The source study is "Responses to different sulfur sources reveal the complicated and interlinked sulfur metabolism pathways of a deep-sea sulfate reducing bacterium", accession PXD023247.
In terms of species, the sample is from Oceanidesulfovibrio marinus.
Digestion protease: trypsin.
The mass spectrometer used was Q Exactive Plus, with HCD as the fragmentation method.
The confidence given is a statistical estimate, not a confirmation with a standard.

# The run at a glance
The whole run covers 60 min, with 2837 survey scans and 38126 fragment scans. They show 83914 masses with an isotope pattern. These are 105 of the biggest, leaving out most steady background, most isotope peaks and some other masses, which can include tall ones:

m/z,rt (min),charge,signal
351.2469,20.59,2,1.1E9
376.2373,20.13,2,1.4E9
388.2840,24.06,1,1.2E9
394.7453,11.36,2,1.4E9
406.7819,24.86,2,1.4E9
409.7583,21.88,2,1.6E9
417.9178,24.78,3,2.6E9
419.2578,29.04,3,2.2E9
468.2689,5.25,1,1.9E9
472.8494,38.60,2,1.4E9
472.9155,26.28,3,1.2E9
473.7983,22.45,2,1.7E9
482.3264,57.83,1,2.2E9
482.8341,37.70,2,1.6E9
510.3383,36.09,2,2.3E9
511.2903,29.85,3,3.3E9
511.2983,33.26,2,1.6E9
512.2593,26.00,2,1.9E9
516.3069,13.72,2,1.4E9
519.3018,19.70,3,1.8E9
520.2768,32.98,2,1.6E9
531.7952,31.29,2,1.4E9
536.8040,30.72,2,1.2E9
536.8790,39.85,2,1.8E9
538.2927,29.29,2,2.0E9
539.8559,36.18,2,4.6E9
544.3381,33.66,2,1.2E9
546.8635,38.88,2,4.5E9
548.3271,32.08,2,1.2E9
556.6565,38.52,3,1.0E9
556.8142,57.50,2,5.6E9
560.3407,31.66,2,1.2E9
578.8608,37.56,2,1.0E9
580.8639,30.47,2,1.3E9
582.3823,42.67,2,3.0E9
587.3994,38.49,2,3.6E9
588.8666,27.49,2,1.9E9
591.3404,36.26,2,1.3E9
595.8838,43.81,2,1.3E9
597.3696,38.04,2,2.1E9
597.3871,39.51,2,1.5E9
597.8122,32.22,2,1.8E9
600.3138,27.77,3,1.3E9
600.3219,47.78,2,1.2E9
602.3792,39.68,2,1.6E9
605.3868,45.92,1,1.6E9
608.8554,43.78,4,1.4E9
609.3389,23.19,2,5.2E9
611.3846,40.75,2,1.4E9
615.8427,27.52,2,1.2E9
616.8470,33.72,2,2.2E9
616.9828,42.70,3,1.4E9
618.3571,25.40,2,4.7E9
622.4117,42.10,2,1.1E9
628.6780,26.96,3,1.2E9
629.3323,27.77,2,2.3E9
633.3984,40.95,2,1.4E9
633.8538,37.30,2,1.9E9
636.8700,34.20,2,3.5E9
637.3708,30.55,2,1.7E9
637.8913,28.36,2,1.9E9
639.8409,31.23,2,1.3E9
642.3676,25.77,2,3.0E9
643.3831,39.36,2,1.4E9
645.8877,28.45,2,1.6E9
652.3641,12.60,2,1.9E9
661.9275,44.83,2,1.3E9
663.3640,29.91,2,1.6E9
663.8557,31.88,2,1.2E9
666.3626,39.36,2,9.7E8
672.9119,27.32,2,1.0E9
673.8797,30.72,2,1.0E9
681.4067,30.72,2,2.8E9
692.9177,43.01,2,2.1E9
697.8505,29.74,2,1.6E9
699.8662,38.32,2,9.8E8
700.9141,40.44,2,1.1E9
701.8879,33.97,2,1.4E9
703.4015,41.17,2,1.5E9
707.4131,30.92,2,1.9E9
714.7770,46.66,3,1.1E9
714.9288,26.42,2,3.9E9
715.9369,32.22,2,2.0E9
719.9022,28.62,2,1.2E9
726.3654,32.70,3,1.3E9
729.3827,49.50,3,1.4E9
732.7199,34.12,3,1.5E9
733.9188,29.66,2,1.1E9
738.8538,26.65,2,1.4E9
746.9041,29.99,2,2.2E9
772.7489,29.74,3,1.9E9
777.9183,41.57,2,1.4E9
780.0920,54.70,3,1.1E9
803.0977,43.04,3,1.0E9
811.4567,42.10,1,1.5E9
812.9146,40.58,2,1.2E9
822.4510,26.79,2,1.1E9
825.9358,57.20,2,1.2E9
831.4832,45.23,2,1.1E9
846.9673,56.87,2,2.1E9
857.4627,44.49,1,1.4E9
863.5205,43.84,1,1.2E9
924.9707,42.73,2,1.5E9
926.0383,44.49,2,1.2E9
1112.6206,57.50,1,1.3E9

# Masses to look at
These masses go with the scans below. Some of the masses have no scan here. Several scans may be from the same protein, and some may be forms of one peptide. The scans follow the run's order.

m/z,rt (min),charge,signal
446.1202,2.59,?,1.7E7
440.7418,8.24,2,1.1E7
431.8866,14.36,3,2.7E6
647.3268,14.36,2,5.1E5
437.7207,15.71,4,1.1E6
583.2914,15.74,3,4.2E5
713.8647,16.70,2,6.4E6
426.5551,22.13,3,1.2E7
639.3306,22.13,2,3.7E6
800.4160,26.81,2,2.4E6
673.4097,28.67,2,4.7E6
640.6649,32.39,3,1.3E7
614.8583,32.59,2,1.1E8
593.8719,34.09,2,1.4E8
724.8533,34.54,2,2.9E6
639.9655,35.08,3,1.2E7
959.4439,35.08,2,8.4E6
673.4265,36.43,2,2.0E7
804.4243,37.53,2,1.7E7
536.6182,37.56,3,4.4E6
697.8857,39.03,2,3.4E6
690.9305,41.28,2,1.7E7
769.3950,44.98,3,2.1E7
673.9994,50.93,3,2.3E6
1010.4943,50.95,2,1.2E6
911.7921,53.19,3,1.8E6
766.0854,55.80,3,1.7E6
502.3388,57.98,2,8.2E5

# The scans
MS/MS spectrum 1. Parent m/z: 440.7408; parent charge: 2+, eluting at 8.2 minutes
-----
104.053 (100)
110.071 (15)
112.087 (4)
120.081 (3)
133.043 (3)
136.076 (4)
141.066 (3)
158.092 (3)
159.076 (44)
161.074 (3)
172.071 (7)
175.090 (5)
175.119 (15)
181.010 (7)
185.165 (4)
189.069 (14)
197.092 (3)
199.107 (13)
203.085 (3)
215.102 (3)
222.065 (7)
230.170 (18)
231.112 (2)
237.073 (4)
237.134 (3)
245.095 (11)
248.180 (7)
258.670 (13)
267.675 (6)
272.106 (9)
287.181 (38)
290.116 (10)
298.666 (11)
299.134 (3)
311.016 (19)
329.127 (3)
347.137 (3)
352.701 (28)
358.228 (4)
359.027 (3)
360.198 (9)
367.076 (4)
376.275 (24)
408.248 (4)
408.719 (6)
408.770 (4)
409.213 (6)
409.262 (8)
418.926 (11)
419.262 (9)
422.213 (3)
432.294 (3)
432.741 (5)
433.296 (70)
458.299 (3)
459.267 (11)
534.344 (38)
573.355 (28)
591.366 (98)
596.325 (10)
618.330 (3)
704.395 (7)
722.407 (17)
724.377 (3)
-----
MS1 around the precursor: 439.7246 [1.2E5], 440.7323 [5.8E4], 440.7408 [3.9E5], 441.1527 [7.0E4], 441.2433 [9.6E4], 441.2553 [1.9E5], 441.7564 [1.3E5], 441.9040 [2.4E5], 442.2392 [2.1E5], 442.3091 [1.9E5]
Match: no confident match

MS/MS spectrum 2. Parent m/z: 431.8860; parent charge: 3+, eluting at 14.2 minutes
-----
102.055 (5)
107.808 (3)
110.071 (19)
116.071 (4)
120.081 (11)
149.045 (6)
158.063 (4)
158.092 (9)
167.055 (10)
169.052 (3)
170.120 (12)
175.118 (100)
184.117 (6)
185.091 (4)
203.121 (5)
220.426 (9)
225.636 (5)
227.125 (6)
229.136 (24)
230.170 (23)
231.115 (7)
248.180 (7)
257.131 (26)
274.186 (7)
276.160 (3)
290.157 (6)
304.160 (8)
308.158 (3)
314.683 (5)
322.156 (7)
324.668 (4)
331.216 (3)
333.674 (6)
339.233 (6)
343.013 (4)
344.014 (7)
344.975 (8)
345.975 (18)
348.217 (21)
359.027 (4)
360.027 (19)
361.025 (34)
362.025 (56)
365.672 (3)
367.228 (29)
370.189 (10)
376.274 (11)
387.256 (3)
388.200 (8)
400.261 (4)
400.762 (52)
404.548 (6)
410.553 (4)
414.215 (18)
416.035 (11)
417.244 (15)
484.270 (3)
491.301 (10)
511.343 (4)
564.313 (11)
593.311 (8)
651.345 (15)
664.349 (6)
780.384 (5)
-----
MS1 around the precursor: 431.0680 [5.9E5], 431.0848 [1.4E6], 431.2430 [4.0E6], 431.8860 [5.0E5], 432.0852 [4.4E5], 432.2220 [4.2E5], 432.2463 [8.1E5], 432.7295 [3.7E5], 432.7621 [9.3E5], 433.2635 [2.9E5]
Match: (+229.16)-HM(+15.99)ESFIER
Estimated confidence: 99%
From: Flavodoxin family protein (E8L03_11345, A0ABX6NFV2)
Peak assignments: 175.118 -> y1, 367.228 -> b1, 230.170 -> tag ion, 110.071 -> imm(H), 417.244 -> y3, 651.345 -> y5, 120.081 -> imm(F), 564.313 -> y4, 158.092 -> y1-NH3, 304.160 -> y2, 322.156 -> b3 2+, 339.233 -> a1, 184.117 -> b1 2+, 780.384 -> y6, 102.055 -> imm(E), 410.553 -> p-CH4SO 3+, 365.672 -> b4 2+

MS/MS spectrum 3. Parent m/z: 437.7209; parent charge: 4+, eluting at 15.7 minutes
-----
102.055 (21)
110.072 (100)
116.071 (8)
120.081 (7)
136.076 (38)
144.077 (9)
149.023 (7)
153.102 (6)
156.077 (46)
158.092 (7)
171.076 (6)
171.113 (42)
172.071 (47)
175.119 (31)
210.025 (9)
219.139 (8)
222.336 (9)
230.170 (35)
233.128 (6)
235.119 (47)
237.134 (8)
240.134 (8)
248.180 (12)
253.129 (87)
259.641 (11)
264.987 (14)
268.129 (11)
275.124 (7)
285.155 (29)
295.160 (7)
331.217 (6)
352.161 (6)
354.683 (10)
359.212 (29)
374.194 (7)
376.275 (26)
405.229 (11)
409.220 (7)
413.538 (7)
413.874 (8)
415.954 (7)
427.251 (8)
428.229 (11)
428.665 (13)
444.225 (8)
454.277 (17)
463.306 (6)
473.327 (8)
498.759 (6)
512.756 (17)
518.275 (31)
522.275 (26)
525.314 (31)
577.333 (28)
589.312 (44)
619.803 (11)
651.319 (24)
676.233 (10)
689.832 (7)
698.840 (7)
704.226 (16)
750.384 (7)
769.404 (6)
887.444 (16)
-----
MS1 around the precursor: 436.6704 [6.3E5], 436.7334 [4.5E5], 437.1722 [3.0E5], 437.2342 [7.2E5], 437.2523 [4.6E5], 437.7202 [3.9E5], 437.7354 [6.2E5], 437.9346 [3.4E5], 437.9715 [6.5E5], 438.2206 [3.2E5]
Match: (+229.16)-EYEVHHVDTGVPH
Estimated confidence: 99%
From: Diaminopimelate epimerase (dapF, A0A6P1ZCQ3)
Peak assignments: 110.072 -> imm(H), 253.129 -> y2, 235.119 -> y2-H2O, 156.077 -> y1, 136.076 -> imm(Y), 230.170 -> tag ion, 359.212 -> b1, 522.275 -> b2, 651.319 -> b3, 102.055 -> imm(E), 512.756 -> b6 2+, 887.444 -> b5, 619.803 -> b8 2+, 413.874 -> b8 3+ isotope, 444.225 -> b5 2+, 750.384 -> b4, 409.220 -> y4, 374.194 -> internal VHH, 413.538 -> b8 3+, 698.840 -> b10 2+, 689.832 -> b10-H2O 2+, 352.161 -> internal HVD, 331.217 -> a1

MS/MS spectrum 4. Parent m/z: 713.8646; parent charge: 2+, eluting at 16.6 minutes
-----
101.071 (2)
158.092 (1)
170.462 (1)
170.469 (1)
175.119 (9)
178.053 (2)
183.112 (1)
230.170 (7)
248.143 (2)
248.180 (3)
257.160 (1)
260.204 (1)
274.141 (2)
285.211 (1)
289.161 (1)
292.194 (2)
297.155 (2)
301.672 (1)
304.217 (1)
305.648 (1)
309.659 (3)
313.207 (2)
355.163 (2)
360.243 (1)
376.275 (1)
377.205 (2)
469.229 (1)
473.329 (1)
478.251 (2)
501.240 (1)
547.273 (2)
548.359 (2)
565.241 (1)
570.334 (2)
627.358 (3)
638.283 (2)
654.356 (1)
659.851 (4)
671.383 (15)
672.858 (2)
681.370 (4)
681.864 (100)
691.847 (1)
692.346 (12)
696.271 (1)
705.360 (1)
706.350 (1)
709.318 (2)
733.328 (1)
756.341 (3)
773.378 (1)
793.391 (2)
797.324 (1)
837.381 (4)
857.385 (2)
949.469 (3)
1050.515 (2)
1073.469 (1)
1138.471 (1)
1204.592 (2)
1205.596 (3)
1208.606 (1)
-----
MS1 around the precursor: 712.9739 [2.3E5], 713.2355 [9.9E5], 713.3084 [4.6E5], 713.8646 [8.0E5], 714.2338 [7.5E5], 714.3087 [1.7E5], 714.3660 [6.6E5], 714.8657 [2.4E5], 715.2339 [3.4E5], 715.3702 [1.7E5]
Match: (+229.16)-M(+15.99)TYDTPAQVR
Estimated confidence: 99%
From: Hydro-lyase (E8L03_06735, A0ABX6NFU8)
Peak assignments: 681.864 -> p-CH4SO 2+, 671.383 -> y6, 692.346 -> b4-CH4SO, 175.119 -> y1, 230.170 -> tag ion, 756.341 -> b4, 949.469 -> y8, 570.334 -> y5, 101.071 -> imm(Q), 478.251 -> b2, 1050.515 -> y9, 377.205 -> b1, 793.391 -> b5-CH4SO, 857.385 -> b5, 257.160 -> y2-NH3, 158.092 -> y1-NH3, 654.356 -> y6-NH3

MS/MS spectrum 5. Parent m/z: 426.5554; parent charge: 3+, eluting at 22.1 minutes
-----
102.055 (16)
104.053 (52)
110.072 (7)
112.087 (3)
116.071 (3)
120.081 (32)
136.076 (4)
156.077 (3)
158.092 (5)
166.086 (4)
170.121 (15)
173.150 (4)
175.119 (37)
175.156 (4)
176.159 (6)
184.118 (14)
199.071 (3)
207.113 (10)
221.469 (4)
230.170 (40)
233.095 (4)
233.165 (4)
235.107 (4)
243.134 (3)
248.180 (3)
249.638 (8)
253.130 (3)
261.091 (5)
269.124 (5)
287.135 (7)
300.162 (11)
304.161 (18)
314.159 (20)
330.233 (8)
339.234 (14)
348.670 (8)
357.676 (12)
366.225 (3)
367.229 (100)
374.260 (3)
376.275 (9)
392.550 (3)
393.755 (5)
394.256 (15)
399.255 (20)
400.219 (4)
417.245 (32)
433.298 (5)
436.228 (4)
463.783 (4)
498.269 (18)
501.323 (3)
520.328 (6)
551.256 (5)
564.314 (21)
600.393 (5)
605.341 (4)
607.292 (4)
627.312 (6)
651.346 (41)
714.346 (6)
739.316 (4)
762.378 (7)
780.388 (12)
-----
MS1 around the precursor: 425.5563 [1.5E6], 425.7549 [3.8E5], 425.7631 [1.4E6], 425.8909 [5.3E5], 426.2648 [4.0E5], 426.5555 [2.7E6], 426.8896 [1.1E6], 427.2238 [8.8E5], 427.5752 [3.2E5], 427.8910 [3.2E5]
Relative to scan 2, the neutral mass is about 15.99 Da lighter. Recurring here: that scan's b1, b1 2+, y1, y2, y3, y4, y5 and y6. Moved by the same mass, divided by the ion's charge: that scan's b3 2+ to 314.159, b4 2+ to 357.676.
Match: (+229.16)-HMESFIER
Estimated confidence: 99%
From: Flavodoxin family protein (E8L03_11345, A0ABX6NFV2)
Peak assignments: 367.229 -> b1, 104.053 -> imm(M), 651.346 -> y5, 230.170 -> tag ion, 175.119 -> y1, 120.081 -> imm(F), 417.245 -> y3, 564.314 -> y4, 314.159 -> b3 2+, 498.269 -> b2, 304.161 -> y2, 102.055 -> imm(E), 339.234 -> a1, 184.118 -> b1 2+, 780.388 -> y6, 357.676 -> b4 2+, 207.113 -> internal SF-CO, 249.638 -> b2 2+, 348.670 -> b4-H2O 2+, 110.072 -> imm(H), 762.378 -> y6-H2O, 287.135 -> y2-NH3, 714.346 -> b4, 627.312 -> b3, 158.092 -> y1-NH3, 261.091 -> internal ME, 235.107 -> internal SF, 233.095 -> internal ME-CO, 400.219 -> y3-NH3, 243.134 -> internal IE, 112.087 -> imm(R-NH3)

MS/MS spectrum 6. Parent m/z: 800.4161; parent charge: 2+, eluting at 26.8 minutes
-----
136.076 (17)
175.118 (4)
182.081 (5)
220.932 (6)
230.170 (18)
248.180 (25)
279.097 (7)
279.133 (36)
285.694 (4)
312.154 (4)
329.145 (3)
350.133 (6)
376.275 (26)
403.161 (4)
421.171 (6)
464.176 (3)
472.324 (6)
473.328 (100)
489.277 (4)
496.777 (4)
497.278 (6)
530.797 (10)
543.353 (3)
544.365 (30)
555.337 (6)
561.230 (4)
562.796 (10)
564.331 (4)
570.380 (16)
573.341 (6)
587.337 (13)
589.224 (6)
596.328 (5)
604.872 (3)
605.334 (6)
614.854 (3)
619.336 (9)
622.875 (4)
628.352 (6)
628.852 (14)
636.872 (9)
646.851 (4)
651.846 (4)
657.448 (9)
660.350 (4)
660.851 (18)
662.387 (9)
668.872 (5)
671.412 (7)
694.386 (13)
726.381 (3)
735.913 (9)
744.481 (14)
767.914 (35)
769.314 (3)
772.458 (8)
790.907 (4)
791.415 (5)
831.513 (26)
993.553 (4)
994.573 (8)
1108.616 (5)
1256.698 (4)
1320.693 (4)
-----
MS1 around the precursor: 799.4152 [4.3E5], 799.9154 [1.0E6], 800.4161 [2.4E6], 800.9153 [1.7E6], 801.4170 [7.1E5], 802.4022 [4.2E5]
Match: AAYDANYSSLAPK(+229.16)
Estimated confidence: 99%
From: Flavodoxin family protein (E8L03_11345, A0ABX6NFV2)
Peak assignments: 473.328 -> y2, 544.365 -> y3, 831.513 -> y6, 376.275 -> y1, 230.170 -> tag ion, 136.076 -> imm(Y), 744.481 -> y5, 657.448 -> y4, 994.573 -> y7, 421.171 -> b4, 589.224 -> b6-NH3, 350.133 -> internal AYD, 791.415 -> p-H2O 2+, 1108.616 -> y8, 403.161 -> b4-H2O, 489.277 -> y7-NH3 2+, 464.176 -> internal YDAN, 769.314 -> b7

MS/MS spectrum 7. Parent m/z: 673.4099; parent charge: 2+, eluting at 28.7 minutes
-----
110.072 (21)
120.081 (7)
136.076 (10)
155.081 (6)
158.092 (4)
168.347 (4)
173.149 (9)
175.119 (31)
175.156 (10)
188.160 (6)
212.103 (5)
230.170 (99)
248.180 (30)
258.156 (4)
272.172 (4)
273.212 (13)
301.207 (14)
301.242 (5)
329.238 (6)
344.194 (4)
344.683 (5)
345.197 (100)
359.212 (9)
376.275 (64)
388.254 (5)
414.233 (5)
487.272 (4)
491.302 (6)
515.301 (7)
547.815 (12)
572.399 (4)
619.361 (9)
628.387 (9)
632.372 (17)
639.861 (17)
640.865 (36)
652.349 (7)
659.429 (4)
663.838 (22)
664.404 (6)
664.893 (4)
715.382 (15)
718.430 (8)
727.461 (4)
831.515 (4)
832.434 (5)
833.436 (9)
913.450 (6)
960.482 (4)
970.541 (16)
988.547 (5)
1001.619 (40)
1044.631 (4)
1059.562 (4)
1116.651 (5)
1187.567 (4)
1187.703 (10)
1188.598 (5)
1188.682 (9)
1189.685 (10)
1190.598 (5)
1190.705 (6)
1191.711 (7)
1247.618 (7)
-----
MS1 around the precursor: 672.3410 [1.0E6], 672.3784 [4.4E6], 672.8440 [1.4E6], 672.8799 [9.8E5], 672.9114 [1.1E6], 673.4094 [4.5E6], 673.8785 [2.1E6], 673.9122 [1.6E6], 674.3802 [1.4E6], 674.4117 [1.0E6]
Match: (+229.16)-N(+0.98)GIIVQDK(+229.16)
Estimated confidence: 99%
From: Cyclic nucleotide-binding protein (DQK91_15115, A0A6P1ZHI2)
Peak assignments: 345.197 -> b1, 230.170 -> tag ion, 376.275 -> y1, 1001.619 -> y7, 970.541 -> b7, 628.387 -> b4, 619.361 -> y3, 718.430 -> y4, 515.301 -> b3, 664.404 -> p-H2O 2+, 491.302 -> y2, 831.515 -> y5, 727.461 -> b5, 664.893 -> p-NH3 2+

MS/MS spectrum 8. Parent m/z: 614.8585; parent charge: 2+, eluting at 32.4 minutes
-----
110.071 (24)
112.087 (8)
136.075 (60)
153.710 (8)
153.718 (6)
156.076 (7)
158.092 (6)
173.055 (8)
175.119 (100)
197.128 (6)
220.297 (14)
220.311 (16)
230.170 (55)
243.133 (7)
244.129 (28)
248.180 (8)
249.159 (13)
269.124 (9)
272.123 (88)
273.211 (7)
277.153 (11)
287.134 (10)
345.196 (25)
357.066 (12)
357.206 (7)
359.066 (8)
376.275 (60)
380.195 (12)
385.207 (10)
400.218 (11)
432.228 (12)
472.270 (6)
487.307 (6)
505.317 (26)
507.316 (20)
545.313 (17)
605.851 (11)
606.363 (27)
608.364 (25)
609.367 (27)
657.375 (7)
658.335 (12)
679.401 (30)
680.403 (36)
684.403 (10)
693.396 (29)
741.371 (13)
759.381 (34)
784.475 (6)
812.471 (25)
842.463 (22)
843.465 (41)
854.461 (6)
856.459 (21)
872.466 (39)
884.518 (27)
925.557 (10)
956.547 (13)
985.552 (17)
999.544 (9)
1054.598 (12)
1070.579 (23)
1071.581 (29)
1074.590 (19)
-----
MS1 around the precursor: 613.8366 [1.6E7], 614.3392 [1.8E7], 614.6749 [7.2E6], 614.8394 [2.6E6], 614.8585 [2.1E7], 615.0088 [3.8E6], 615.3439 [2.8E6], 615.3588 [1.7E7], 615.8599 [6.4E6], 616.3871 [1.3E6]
Match: (+229.16)-DSLAPVLER
Estimated confidence: 99%
From: Flavodoxin family protein (E8L03_11345, A0ABX6NFV2)
Peak assignments: 175.119 -> y1, 230.170 -> tag ion, 884.518 -> y8, 345.196 -> b1, 812.471 -> b6, 545.313 -> b3, 432.228 -> b2, 1054.598 -> b8, 605.851 -> p-H2O 2+, 400.218 -> y3-NH3, 925.557 -> b7, 684.403 -> y6, 287.134 -> y2-NH3, 112.087 -> imm(R-NH3), 158.092 -> y1-NH3, 784.475 -> a6

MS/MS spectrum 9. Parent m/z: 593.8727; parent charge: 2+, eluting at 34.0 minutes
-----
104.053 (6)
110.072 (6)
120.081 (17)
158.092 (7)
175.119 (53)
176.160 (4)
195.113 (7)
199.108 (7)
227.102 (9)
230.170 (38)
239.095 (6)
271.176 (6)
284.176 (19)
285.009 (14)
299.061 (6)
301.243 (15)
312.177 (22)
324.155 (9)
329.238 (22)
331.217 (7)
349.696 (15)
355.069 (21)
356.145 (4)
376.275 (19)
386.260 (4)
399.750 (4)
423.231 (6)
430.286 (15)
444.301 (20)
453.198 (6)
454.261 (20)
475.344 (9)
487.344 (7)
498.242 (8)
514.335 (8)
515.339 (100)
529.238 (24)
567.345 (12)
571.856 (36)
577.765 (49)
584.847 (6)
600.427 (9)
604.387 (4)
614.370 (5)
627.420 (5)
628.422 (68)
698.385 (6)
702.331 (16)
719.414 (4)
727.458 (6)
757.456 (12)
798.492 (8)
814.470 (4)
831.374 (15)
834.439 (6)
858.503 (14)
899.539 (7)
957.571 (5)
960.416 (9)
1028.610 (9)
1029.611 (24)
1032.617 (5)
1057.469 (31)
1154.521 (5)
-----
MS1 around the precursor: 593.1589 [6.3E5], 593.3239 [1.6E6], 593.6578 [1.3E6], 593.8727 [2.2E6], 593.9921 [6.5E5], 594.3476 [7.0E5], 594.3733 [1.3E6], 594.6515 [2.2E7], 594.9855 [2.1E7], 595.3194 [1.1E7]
Match: (+229.16)-VTPSLATLR
Estimated confidence: 99%
From: HTH cro/C1-type domain-containing protein (DQK91_17695, A0A6P1ZDQ1)
Peak assignments: 175.119 -> y1, 230.170 -> tag ion, 329.238 -> b1, 430.286 -> b2, 301.243 -> a1, 858.503 -> y8, 757.456 -> y7, 798.492 -> b6, 899.539 -> b7, 158.092 -> y1-NH3, 271.176 -> y2-NH3, 727.458 -> b5, 614.370 -> b4
Likely interfering peptide: (+229.16)-TLAIPPEEGFGEHR, 3+, precursor 594.65. Ions: 312.177 -> y2, 444.301 -> b2, 498.242 -> y4, 515.339 -> b3, 628.422 -> b4, 702.331 -> y6, 831.374 -> y7, 960.416 -> y8, 1057.469 -> y9, 1154.521 -> y10

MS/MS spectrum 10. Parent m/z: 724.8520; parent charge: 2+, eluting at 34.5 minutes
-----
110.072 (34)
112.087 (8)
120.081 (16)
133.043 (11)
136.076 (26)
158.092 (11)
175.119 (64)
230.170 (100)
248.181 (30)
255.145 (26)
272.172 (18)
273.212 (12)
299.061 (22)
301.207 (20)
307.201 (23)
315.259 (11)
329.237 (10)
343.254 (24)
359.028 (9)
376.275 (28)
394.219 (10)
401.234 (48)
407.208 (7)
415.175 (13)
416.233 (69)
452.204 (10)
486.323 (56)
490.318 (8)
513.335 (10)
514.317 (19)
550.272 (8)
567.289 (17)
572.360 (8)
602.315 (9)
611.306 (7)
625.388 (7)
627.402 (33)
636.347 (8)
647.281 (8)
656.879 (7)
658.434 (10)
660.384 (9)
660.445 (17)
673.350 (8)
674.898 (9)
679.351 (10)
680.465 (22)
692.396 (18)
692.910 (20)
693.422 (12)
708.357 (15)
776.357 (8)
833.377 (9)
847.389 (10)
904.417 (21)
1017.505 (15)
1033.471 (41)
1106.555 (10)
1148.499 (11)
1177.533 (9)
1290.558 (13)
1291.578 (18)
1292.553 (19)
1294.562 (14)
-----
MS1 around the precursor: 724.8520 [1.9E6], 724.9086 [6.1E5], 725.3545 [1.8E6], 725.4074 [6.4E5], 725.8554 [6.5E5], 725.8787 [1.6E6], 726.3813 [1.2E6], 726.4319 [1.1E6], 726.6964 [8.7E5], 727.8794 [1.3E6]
Match: (+229.16)-ADWAC(+57.02)AIC(+57.02)PR
Estimated confidence: 99%
From: Diaminopimelate epimerase (dapF, A0A6P1ZCQ3)
Peak assignments: 230.170 -> tag ion, 416.233 -> b2, 175.119 -> y1, 1033.471 -> y8, 255.145 -> y2-NH3, 904.417 -> b6, 301.207 -> b1, 272.172 -> y2, 1017.505 -> b7, 415.175 -> y3-NH3, 273.212 -> a1, 133.043 -> imm(C(cam)), 1148.499 -> y9, 158.092 -> y1-NH3, 847.389 -> y7, 833.377 -> b5, 1177.533 -> b8, 602.315 -> b3, 112.087 -> imm(R-NH3), 776.357 -> y6, 673.350 -> b4

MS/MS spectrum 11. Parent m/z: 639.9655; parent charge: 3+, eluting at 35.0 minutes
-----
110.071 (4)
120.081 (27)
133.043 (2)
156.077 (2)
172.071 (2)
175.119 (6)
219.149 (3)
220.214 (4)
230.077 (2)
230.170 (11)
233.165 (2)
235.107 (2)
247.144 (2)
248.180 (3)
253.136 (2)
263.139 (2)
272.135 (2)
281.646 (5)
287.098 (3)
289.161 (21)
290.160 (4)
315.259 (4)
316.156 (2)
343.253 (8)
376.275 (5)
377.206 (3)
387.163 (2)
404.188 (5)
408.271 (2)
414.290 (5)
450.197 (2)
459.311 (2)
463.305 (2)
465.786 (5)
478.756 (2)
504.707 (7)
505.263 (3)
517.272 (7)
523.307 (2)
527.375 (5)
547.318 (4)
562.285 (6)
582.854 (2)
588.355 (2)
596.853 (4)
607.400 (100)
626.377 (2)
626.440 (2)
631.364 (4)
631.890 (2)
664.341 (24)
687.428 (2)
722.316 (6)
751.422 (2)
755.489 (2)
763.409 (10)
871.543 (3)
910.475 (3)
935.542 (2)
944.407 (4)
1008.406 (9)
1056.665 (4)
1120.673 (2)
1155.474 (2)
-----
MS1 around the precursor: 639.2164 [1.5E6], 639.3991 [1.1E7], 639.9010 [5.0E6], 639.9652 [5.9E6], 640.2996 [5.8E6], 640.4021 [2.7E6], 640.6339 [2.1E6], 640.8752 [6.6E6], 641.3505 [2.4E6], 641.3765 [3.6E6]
Match: (+229.16)-M(+15.99)QGC(+57.02)GNDFVFIDNR
Estimated confidence: 99%
From: Diaminopimelate epimerase (dapF, A0A6P1ZCQ3)
Peak assignments: 120.081 -> imm(F), 664.341 -> y5, 289.161 -> y2, 230.170 -> tag ion, 763.409 -> y6, 1008.406 -> b7, 517.272 -> y4, 175.119 -> y1, 562.285 -> b3, 722.316 -> b4, 404.188 -> y3, 944.407 -> b7-CH4SO, 505.263 -> b2, 377.206 -> b1, 910.475 -> y7, 287.098 -> internal GND, 133.043 -> imm(C(cam)), 1155.474 -> b8, 272.135 -> y2-NH3, 387.163 -> y3-NH3
Likely interfering peptide: (+229.16)-IAIVEM(+15.99)K(+229.16), 2+, precursor 639.40. Ions: 376.275 -> y1, 414.290 -> b2, 523.307 -> y2, 527.375 -> b3, 626.440 -> b4, 751.422 -> y4, 755.489 -> b5, 935.542 -> y6

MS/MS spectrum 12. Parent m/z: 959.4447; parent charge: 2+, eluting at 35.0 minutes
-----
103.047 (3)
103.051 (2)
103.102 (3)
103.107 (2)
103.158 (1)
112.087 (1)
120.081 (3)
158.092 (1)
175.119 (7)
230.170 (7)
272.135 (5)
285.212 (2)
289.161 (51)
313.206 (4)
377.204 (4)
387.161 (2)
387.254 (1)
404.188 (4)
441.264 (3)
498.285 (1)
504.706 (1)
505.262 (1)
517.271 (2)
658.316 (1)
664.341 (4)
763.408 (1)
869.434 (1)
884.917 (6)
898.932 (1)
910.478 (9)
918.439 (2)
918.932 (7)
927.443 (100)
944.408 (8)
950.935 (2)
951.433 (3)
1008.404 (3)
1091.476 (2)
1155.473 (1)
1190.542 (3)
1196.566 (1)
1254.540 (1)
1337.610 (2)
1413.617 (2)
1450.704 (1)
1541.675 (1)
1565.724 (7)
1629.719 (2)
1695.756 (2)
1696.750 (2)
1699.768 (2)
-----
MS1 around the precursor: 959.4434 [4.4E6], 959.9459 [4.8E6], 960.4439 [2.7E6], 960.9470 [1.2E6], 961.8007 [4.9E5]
Same neutral mass as scan 11, at another charge and at about the same time. Shared peaks include scan 11's b8, y1, y2, y3, y4, y5, y6 and y7.
Match: (+229.16)-M(+15.99)QGC(+57.02)GNDFVFIDNR
Estimated confidence: 99%
From: Diaminopimelate epimerase (dapF, A0A6P1ZCQ3)
Peak assignments: 927.443 -> p-CH4SO 2+, 289.161 -> y2, 910.478 -> y7, 944.408 -> b7-CH4SO, 230.170 -> tag ion, 1565.724 -> b12-CH4SO, 175.119 -> y1, 272.135 -> y2-NH3, 404.188 -> y3, 664.341 -> y5, 377.204 -> b1, 1008.404 -> b7, 120.081 -> imm(F), 441.264 -> b2-CH4SO, 1190.542 -> b9-CH4SO, 951.433 -> p-NH3 2+ isotope, 1629.719 -> b12, 1413.617 -> y12, 950.935 -> p-NH3 2+, 1091.476 -> b8-CH4SO, 517.271 -> y4, 387.161 -> y3-NH3, 1337.610 -> b10-CH4SO, 1254.540 -> b9, 658.316 -> b4-CH4SO, 1541.675 -> y13, 1196.566 -> y10, 498.285 -> b3-CH4SO, 1155.473 -> b8, 505.262 -> b2, 763.408 -> y6, 1450.704 -> b11-CH4SO, 112.087 -> imm(R-NH3), 158.092 -> y1-NH3

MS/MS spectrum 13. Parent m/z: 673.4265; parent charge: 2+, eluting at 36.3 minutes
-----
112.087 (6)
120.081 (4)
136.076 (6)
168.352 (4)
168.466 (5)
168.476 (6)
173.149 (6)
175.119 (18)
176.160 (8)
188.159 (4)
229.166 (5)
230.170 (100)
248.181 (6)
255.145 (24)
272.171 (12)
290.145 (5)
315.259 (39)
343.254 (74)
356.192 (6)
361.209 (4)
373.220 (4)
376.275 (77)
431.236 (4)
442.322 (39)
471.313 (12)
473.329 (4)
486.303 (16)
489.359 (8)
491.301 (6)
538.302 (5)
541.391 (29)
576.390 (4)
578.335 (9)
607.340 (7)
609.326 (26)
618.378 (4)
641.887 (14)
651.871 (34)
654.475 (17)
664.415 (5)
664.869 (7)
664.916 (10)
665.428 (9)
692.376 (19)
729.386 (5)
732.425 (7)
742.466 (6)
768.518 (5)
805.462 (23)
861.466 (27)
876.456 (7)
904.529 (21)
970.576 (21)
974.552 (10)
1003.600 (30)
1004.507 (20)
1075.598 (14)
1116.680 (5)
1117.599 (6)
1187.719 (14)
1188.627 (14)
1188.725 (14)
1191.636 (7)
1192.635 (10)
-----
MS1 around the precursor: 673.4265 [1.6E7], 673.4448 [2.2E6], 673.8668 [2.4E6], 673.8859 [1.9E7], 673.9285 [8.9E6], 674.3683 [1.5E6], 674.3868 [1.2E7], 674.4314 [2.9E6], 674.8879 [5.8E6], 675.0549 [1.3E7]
Match: (+229.16)-IVVLNSDK(+229.16)
Estimated confidence: 99%
From: Uncharacterized protein (DQK91_00650, A0A6P1ZPL1)
Peak assignments: 230.170 -> tag ion, 376.275 -> y1, 343.254 -> b1, 315.259 -> a1, 442.322 -> b2, 1003.600 -> y7, 541.391 -> b3, 805.462 -> y5, 970.576 -> b7, 904.529 -> y6, 692.376 -> y4, 654.475 -> b4, 664.916 -> p-NH3 2+, 578.335 -> y3, 491.301 -> y2, 768.518 -> b5, 664.415 -> p-H2O 2+
Likely interfering peptide: (+229.16)-IQFNEITPR, 2+, precursor 673.89. Ions: 175.119 -> y1, 272.171 -> y2, 373.220 -> y3, 471.313 -> b2, 486.303 -> y4, 618.378 -> b3, 729.386 -> y6, 732.425 -> b4, 861.466 -> b5, 876.456 -> y7, 974.552 -> b6, 1075.598 -> b7

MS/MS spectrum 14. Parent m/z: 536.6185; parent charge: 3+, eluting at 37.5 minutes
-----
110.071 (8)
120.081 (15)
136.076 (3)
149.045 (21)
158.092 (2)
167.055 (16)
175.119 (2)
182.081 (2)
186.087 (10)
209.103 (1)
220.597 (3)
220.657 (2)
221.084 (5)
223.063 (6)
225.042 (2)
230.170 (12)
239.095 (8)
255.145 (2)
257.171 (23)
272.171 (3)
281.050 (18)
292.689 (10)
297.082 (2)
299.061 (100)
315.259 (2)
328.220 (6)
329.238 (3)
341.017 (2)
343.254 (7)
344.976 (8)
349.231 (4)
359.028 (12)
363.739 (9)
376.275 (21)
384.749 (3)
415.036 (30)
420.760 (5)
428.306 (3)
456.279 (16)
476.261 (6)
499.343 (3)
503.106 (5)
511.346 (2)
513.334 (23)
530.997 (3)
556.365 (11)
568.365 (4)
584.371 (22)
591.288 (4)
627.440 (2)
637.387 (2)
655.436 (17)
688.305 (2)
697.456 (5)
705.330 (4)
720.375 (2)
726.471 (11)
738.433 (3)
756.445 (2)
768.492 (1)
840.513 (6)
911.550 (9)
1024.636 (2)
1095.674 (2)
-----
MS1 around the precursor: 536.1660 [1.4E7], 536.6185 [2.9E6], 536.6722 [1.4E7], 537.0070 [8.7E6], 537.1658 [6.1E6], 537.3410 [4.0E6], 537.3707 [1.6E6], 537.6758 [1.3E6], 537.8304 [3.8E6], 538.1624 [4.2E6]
Match: (+229.16)-IPAGSTFNDGFPR
Estimated confidence: 90%
From: HTH cro/C1-type domain-containing protein (DQK91_17695, A0A6P1ZDQ1)
Peak assignments: 120.081 -> imm(F), 230.170 -> tag ion, 343.254 -> b1, 476.261 -> y4, 705.330 -> y6, 568.365 -> b4, 591.288 -> y5, 738.433 -> b6-H2O, 272.171 -> y2, 756.445 -> b6, 158.092 -> y1-NH3, 175.119 -> y1, 315.259 -> a1, 511.346 -> b3, 688.305 -> y6-NH3, 255.145 -> y2-NH3, 637.387 -> b5-H2O

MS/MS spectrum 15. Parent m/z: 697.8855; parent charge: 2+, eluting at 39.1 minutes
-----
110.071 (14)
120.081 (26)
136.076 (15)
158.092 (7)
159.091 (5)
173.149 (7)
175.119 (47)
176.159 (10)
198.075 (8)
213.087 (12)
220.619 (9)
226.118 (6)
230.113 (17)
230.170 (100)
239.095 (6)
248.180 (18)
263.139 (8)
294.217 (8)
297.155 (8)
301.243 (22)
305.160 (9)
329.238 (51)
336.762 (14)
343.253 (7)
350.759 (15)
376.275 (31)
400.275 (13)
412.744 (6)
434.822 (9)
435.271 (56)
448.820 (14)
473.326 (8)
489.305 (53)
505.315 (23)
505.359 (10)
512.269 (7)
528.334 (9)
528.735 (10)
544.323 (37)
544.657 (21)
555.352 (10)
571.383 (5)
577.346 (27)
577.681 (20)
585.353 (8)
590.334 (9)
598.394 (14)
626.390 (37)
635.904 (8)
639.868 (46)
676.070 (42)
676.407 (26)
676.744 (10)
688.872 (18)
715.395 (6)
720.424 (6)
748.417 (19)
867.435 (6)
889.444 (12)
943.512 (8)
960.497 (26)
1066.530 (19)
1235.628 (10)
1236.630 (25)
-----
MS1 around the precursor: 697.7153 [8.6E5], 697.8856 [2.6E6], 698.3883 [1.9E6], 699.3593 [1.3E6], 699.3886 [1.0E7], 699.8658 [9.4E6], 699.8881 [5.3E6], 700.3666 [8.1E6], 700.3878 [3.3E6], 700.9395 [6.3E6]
Match: (+229.16)-VAQGYPDIFR
Estimated confidence: 99%
From: Flavodoxin family protein (E8L03_11345, A0ABX6NFV2)
Peak assignments: 230.170 -> tag ion, 435.271 -> y3, 329.238 -> b1, 175.119 -> y1, 120.081 -> imm(F), 960.497 -> b7, 301.243 -> a1, 748.417 -> b5, 1066.530 -> y9, 136.076 -> imm(Y), 400.275 -> b2, 528.334 -> b3, 305.160 -> y2-NH3, 585.353 -> b4, 158.092 -> y1-NH3, 867.435 -> y7, 720.424 -> a5

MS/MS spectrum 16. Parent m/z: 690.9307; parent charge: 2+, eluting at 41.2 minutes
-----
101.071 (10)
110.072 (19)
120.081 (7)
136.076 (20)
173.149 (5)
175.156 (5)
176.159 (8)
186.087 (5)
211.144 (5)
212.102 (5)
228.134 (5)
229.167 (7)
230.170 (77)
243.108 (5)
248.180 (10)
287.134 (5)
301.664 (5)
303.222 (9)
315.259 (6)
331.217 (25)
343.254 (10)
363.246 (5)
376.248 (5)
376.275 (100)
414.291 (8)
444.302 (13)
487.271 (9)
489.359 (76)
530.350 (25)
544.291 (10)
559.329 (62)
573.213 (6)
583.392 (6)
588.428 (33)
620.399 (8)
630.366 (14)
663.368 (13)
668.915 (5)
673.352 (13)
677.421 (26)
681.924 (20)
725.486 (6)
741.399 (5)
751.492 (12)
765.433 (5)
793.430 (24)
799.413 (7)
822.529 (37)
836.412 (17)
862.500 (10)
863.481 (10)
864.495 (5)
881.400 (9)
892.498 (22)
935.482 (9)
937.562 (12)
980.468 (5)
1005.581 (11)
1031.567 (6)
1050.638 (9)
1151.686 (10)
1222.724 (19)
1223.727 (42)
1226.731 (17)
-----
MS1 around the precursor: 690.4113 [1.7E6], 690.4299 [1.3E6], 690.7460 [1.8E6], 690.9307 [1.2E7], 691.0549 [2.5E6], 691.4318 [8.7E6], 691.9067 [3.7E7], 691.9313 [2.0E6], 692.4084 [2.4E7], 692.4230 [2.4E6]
Match: (+229.16)-TLDAYVLK(+229.16)
Estimated confidence: 99%
From: HTH cro/C1-type domain-containing protein (DQK91_17695, A0A6P1ZDQ1)
Peak assignments: 376.275 -> y1, 230.170 -> tag ion, 489.359 -> y2, 559.329 -> b3, 822.529 -> y5, 588.428 -> y3, 331.217 -> b1, 793.430 -> b5, 892.498 -> b6, 136.076 -> imm(Y), 681.924 -> p-H2O 2+, 630.366 -> b4, 444.302 -> b2, 751.492 -> y4, 937.562 -> y6, 1005.581 -> b7, 303.222 -> a1, 1050.638 -> y7, 765.433 -> a5, 376.248 -> y4 2+

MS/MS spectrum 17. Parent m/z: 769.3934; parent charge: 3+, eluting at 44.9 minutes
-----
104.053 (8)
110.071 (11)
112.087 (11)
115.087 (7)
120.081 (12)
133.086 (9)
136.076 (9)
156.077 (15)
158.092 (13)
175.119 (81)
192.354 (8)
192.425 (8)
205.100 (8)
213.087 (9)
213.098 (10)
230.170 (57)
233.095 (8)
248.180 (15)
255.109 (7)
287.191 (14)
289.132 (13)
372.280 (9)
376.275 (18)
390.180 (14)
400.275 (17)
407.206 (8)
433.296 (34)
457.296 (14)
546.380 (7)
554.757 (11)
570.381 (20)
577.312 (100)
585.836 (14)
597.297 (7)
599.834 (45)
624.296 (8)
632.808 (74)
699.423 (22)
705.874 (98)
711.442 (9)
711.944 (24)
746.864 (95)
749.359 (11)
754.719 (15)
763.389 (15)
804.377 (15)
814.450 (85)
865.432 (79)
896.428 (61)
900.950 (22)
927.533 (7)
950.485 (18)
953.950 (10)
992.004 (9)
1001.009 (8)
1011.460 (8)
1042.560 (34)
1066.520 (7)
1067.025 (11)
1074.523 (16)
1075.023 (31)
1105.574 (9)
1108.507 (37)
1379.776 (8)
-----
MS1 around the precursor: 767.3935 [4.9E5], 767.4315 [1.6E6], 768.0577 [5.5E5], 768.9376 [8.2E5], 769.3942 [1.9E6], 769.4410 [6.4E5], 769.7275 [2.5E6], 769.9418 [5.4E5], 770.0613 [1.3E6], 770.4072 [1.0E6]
Match: (+229.16)-GLGIEDLDRPDFGDAVTMR
Estimated confidence: 99%
From: Hydro-lyase (E8L03_06735, A0ABX6NFU8)
Peak assignments: 577.312 -> y5, 705.874 -> b11 2+, 746.864 -> y13 2+, 814.450 -> b6, 175.119 -> y1, 865.432 -> b14 2+, 632.808 -> y11 2+, 896.428 -> y8, 230.170 -> tag ion, 599.834 -> b9 2+, 1108.507 -> y10, 1042.560 -> b8, 699.423 -> b5, 900.950 -> b15 2+, 570.381 -> b4, 950.485 -> b16 2+, 400.275 -> b2, 804.377 -> y14 2+, 763.389 -> p-H2O 3+, 457.296 -> b3, 390.180 -> y3-NH3, 287.191 -> b1, 158.092 -> y1-NH3, 289.132 -> y2-NH3, 120.081 -> imm(F), 749.359 -> y7, 1067.025 -> b18 2+ isotope, 554.757 -> y10 2+, 112.087 -> imm(R-NH3), 953.950 -> y17 2+, 992.004 -> b17-H2O 2+, 372.280 -> a2, 213.087 -> internal PD, 1001.009 -> b17 2+, 407.206 -> y3, 1011.460 -> y9, 233.095 -> internal TM, 104.053 -> imm(M), 624.296 -> y11-NH3 2+, 205.100 -> internal TM-CO, 1066.520 -> b18 2+, 927.533 -> b7

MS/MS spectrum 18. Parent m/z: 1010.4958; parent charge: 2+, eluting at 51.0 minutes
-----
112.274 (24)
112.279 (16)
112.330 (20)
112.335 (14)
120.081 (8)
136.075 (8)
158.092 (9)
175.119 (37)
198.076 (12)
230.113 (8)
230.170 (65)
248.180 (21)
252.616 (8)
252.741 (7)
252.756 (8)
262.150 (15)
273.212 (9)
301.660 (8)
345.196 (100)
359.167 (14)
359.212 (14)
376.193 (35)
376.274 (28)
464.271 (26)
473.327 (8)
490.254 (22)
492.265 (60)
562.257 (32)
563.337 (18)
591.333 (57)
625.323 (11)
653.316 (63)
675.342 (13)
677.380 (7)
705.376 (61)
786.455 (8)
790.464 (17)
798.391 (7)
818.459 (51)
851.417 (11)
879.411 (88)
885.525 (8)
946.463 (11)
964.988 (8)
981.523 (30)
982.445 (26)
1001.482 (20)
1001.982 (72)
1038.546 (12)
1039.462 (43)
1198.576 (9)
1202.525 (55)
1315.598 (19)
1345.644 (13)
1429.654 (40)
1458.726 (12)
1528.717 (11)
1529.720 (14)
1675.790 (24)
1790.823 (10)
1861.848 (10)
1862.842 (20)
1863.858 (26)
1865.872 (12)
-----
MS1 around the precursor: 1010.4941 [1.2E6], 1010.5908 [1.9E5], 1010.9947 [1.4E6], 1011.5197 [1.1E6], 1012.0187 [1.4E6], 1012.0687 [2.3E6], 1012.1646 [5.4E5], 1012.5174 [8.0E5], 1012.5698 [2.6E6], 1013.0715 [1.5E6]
Match: (+229.16)-DFVNLYGC(+57.02)FIGENSR
Estimated confidence: 99%
From: N-acetyltransferase (E8L03_01800, A0ABX6ND67)
Peak assignments: 345.196 -> b1, 1001.982 -> p-NH3 2+, 230.170 -> tag ion, 705.376 -> b4, 492.265 -> b2, 591.333 -> b3, 1202.525 -> y10, 818.459 -> b5, 1039.462 -> y9, 1429.654 -> y12, 175.119 -> y1, 376.193 -> y3, 562.257 -> y5, 981.523 -> b6, 982.445 -> y8, 464.271 -> a2, 1675.790 -> y14, 1001.482 -> p-H2O 2+, 1315.598 -> y11, 563.337 -> a3, 790.464 -> a5, 262.150 -> y2, 1529.720 -> y13 isotope, 359.167 -> y3-NH3, 1345.644 -> b9, 675.342 -> y6, 1458.726 -> b10, 1038.546 -> b7, 1528.717 -> y13, 1198.576 -> b8, 158.092 -> y1-NH3, 136.075 -> imm(Y), 120.081 -> imm(F), 677.380 -> a4

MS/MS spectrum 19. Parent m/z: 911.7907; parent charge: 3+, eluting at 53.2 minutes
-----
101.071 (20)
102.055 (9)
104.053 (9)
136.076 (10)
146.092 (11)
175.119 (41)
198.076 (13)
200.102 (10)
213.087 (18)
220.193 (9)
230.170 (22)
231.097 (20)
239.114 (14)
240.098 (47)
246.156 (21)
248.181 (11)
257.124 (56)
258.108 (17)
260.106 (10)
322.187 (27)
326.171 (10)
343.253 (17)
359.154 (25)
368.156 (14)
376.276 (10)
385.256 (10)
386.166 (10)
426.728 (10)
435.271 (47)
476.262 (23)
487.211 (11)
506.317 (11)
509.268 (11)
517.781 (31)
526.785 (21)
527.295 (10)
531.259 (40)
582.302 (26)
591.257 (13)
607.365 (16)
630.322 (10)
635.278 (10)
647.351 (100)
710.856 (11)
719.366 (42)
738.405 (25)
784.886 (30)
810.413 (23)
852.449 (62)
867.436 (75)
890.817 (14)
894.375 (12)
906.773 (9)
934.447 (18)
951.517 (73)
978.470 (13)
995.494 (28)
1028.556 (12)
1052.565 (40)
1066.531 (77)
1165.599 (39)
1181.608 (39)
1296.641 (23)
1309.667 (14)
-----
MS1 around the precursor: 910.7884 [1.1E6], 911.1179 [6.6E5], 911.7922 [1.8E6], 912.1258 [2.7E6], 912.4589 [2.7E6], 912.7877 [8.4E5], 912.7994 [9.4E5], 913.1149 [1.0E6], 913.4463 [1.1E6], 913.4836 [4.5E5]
Against scan 15, this peptide measures about 1338.59 Da heavier. Shared peaks include scan 15's y1, y3, y7 and y9.
Match: (+229.16)-IYTMNVTEQQMVAQGYPDIFR
Estimated confidence: 99%
From: Flavodoxin family protein (E8L03_11345, A0ABX6NFV2)
Peak assignments: 647.351 -> y5, 1066.531 -> y9, 867.436 -> y7, 951.517 -> b6, 852.449 -> b5, 257.124 -> internal QQ, 435.271 -> y3, 240.098 -> internal EQ-H2O, 175.119 -> y1, 1052.565 -> b7, 1181.608 -> b8, 1165.599 -> y10, 995.494 -> y8, 322.187 -> y2, 738.405 -> b4, 359.154 -> internal TEQ, 810.413 -> y6, 1296.641 -> y11, 230.170 -> tag ion, 231.097 -> internal TE, 101.071 -> imm(Q), 213.087 -> internal PD, 258.108 -> internal EQ, 343.253 -> b1, 607.365 -> b3, 368.156 -> internal EQQ-H2O, 1309.667 -> b9, 978.470 -> y8-NH3, 487.211 -> internal TEQQ, 506.317 -> b2, 136.076 -> imm(Y), 386.166 -> internal EQQ, 630.322 -> y5-NH3, 326.171 -> internal PDI, 260.106 -> internal QM, 200.102 -> internal AQ, 102.055 -> imm(E), 104.053 -> imm(M)

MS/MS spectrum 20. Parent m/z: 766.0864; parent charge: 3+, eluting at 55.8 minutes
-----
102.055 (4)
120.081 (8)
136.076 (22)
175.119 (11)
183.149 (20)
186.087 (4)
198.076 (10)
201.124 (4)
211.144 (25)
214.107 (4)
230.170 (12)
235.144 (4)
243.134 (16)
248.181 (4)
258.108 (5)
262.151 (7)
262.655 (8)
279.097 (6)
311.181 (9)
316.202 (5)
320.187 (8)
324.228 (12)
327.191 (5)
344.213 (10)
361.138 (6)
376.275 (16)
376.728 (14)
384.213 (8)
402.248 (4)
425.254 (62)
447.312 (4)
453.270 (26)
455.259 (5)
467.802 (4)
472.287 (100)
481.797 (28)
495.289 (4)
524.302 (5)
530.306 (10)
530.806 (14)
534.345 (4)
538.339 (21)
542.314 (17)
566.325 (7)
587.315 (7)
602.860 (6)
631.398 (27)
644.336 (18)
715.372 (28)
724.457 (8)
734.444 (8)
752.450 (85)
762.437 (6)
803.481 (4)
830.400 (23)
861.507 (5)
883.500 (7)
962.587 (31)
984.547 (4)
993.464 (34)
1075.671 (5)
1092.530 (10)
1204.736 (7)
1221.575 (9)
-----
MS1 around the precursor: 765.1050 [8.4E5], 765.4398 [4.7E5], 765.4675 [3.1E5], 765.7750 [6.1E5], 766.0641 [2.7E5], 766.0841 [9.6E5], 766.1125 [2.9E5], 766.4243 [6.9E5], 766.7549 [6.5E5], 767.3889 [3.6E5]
Match: (+229.16)-NPTPLPLLEVYDAGDPISR
Estimated confidence: 99%
From: Hydro-lyase (E8L03_06735, A0ABX6NFU8)
Peak assignments: 472.287 -> y4, 752.450 -> b5, 993.464 -> y9, 962.587 -> b7, 715.372 -> y7, 453.270 -> internal PLLE, 211.144 -> internal PL, 830.400 -> y8, 136.076 -> imm(Y), 183.149 -> internal PL-CO, 644.336 -> y6, 542.314 -> b3, 243.134 -> internal LE, 324.228 -> internal LPL, 230.170 -> tag ion, 175.119 -> y1, 344.213 -> b1, 1092.530 -> y10, 1221.575 -> y11, 724.457 -> a5, 734.444 -> b5-H2O, 262.151 -> y2, 587.315 -> y5, 279.097 -> internal YD, 524.302 -> b3-H2O, 1075.671 -> b8, 455.259 -> y4-NH3, 201.124 -> internal IS, 102.055 -> imm(E)

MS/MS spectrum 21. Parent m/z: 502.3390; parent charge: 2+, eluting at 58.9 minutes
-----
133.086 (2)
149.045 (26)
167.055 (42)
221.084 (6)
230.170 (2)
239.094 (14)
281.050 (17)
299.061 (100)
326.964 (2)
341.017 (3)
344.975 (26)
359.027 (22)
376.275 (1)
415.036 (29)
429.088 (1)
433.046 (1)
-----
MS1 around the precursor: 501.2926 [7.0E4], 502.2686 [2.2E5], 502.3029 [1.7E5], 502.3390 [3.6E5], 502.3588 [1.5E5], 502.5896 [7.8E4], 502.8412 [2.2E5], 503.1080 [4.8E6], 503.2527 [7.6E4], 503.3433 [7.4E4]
Match: unidentified

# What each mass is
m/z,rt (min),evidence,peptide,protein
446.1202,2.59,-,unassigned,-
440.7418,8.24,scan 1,unassigned,-
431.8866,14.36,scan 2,(+229.16)-HM(+15.99)ESFIER,Flavodoxin family protein (A0ABX6NFV2)
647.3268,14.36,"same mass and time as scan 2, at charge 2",(+229.16)-HM(+15.99)ESFIER,Flavodoxin family protein (A0ABX6NFV2)
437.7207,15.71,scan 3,(+229.16)-EYEVHHVDTGVPH,dapF
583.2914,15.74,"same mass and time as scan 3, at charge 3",(+229.16)-EYEVHHVDTGVPH,dapF
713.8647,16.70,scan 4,(+229.16)-M(+15.99)TYDTPAQVR,Hydro-lyase (A0ABX6NFU8)
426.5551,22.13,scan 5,(+229.16)-HMESFIER,Flavodoxin family protein (A0ABX6NFV2)
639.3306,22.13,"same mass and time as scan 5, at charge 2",(+229.16)-HMESFIER,Flavodoxin family protein (A0ABX6NFV2)
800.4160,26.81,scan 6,AAYDANYSSLAPK(+229.16),Flavodoxin family protein (A0ABX6NFV2)
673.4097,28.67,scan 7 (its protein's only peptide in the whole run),(+229.16)-N(+0.98)GIIVQDK(+229.16),Cyclic nucleotide-binding protein (A0A6P1ZHI2) (rests on one peptide)
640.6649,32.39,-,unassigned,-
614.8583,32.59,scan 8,(+229.16)-DSLAPVLER,Flavodoxin family protein (A0ABX6NFV2)
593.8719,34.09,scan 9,(+229.16)-VTPSLATLR,HTH cro/C1-type domain-containing protein (A0A6P1ZDQ1)
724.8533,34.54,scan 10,(+229.16)-ADWAC(+57.02)AIC(+57.02)PR,dapF
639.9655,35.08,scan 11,(+229.16)-M(+15.99)QGC(+57.02)GNDFVFIDNR,dapF
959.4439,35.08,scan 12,(+229.16)-M(+15.99)QGC(+57.02)GNDFVFIDNR,dapF
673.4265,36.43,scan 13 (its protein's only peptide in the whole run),(+229.16)-IVVLNSDK(+229.16),Uncharacterized protein (A0A6P1ZPL1) (rests on one peptide)
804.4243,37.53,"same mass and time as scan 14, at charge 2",(+229.16)-IPAGSTFNDGFPR,HTH cro/C1-type domain-containing protein (A0A6P1ZDQ1)
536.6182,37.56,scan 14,(+229.16)-IPAGSTFNDGFPR,HTH cro/C1-type domain-containing protein (A0A6P1ZDQ1)
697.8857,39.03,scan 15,(+229.16)-VAQGYPDIFR,Flavodoxin family protein (A0ABX6NFV2)
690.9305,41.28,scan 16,(+229.16)-TLDAYVLK(+229.16),HTH cro/C1-type domain-containing protein (A0A6P1ZDQ1)
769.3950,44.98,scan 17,(+229.16)-GLGIEDLDRPDFGDAVTMR,Hydro-lyase (A0ABX6NFU8)
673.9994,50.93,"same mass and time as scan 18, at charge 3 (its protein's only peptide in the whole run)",(+229.16)-DFVNLYGC(+57.02)FIGENSR,N-acetyltransferase (A0ABX6ND67) (rests on one peptide)
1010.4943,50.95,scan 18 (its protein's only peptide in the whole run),(+229.16)-DFVNLYGC(+57.02)FIGENSR,N-acetyltransferase (A0ABX6ND67) (rests on one peptide)
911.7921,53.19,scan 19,(+229.16)-IYTMNVTEQQMVAQGYPDIFR,Flavodoxin family protein (A0ABX6NFV2)
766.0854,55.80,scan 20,(+229.16)-NPTPLPLLEVYDAGDPISR,Hydro-lyase (A0ABX6NFU8)
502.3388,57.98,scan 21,unassigned,-

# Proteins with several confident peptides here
- Scans 2, 5, 6, 8, 15 and 19: 5 peptides of Flavodoxin family protein (E8L03_11345, A0ABX6NFV2). These scans cover residues 71-79, 113-125 and 132-160 of its 216 residues.
- Scans 3, 10, 11 and 12: 3 peptides of Diaminopimelate epimerase (dapF, A0A6P1ZCQ3). These scans cover residues 1-14, 24-33 and 134-146 of its 269 residues.
- Scans 4, 17 and 20: 3 peptides of Hydro-lyase (E8L03_06735, A0ABX6NFU8). These scans cover residues 1-10, 52-70 and 194-212 of its 262 residues.
- Scans 9, 14 and 16: 3 peptides of HTH cro/C1-type domain-containing protein (DQK91_17695, A0A6P1ZDQ1). These scans cover residues 89-97 and 150-170 of its 229 residues.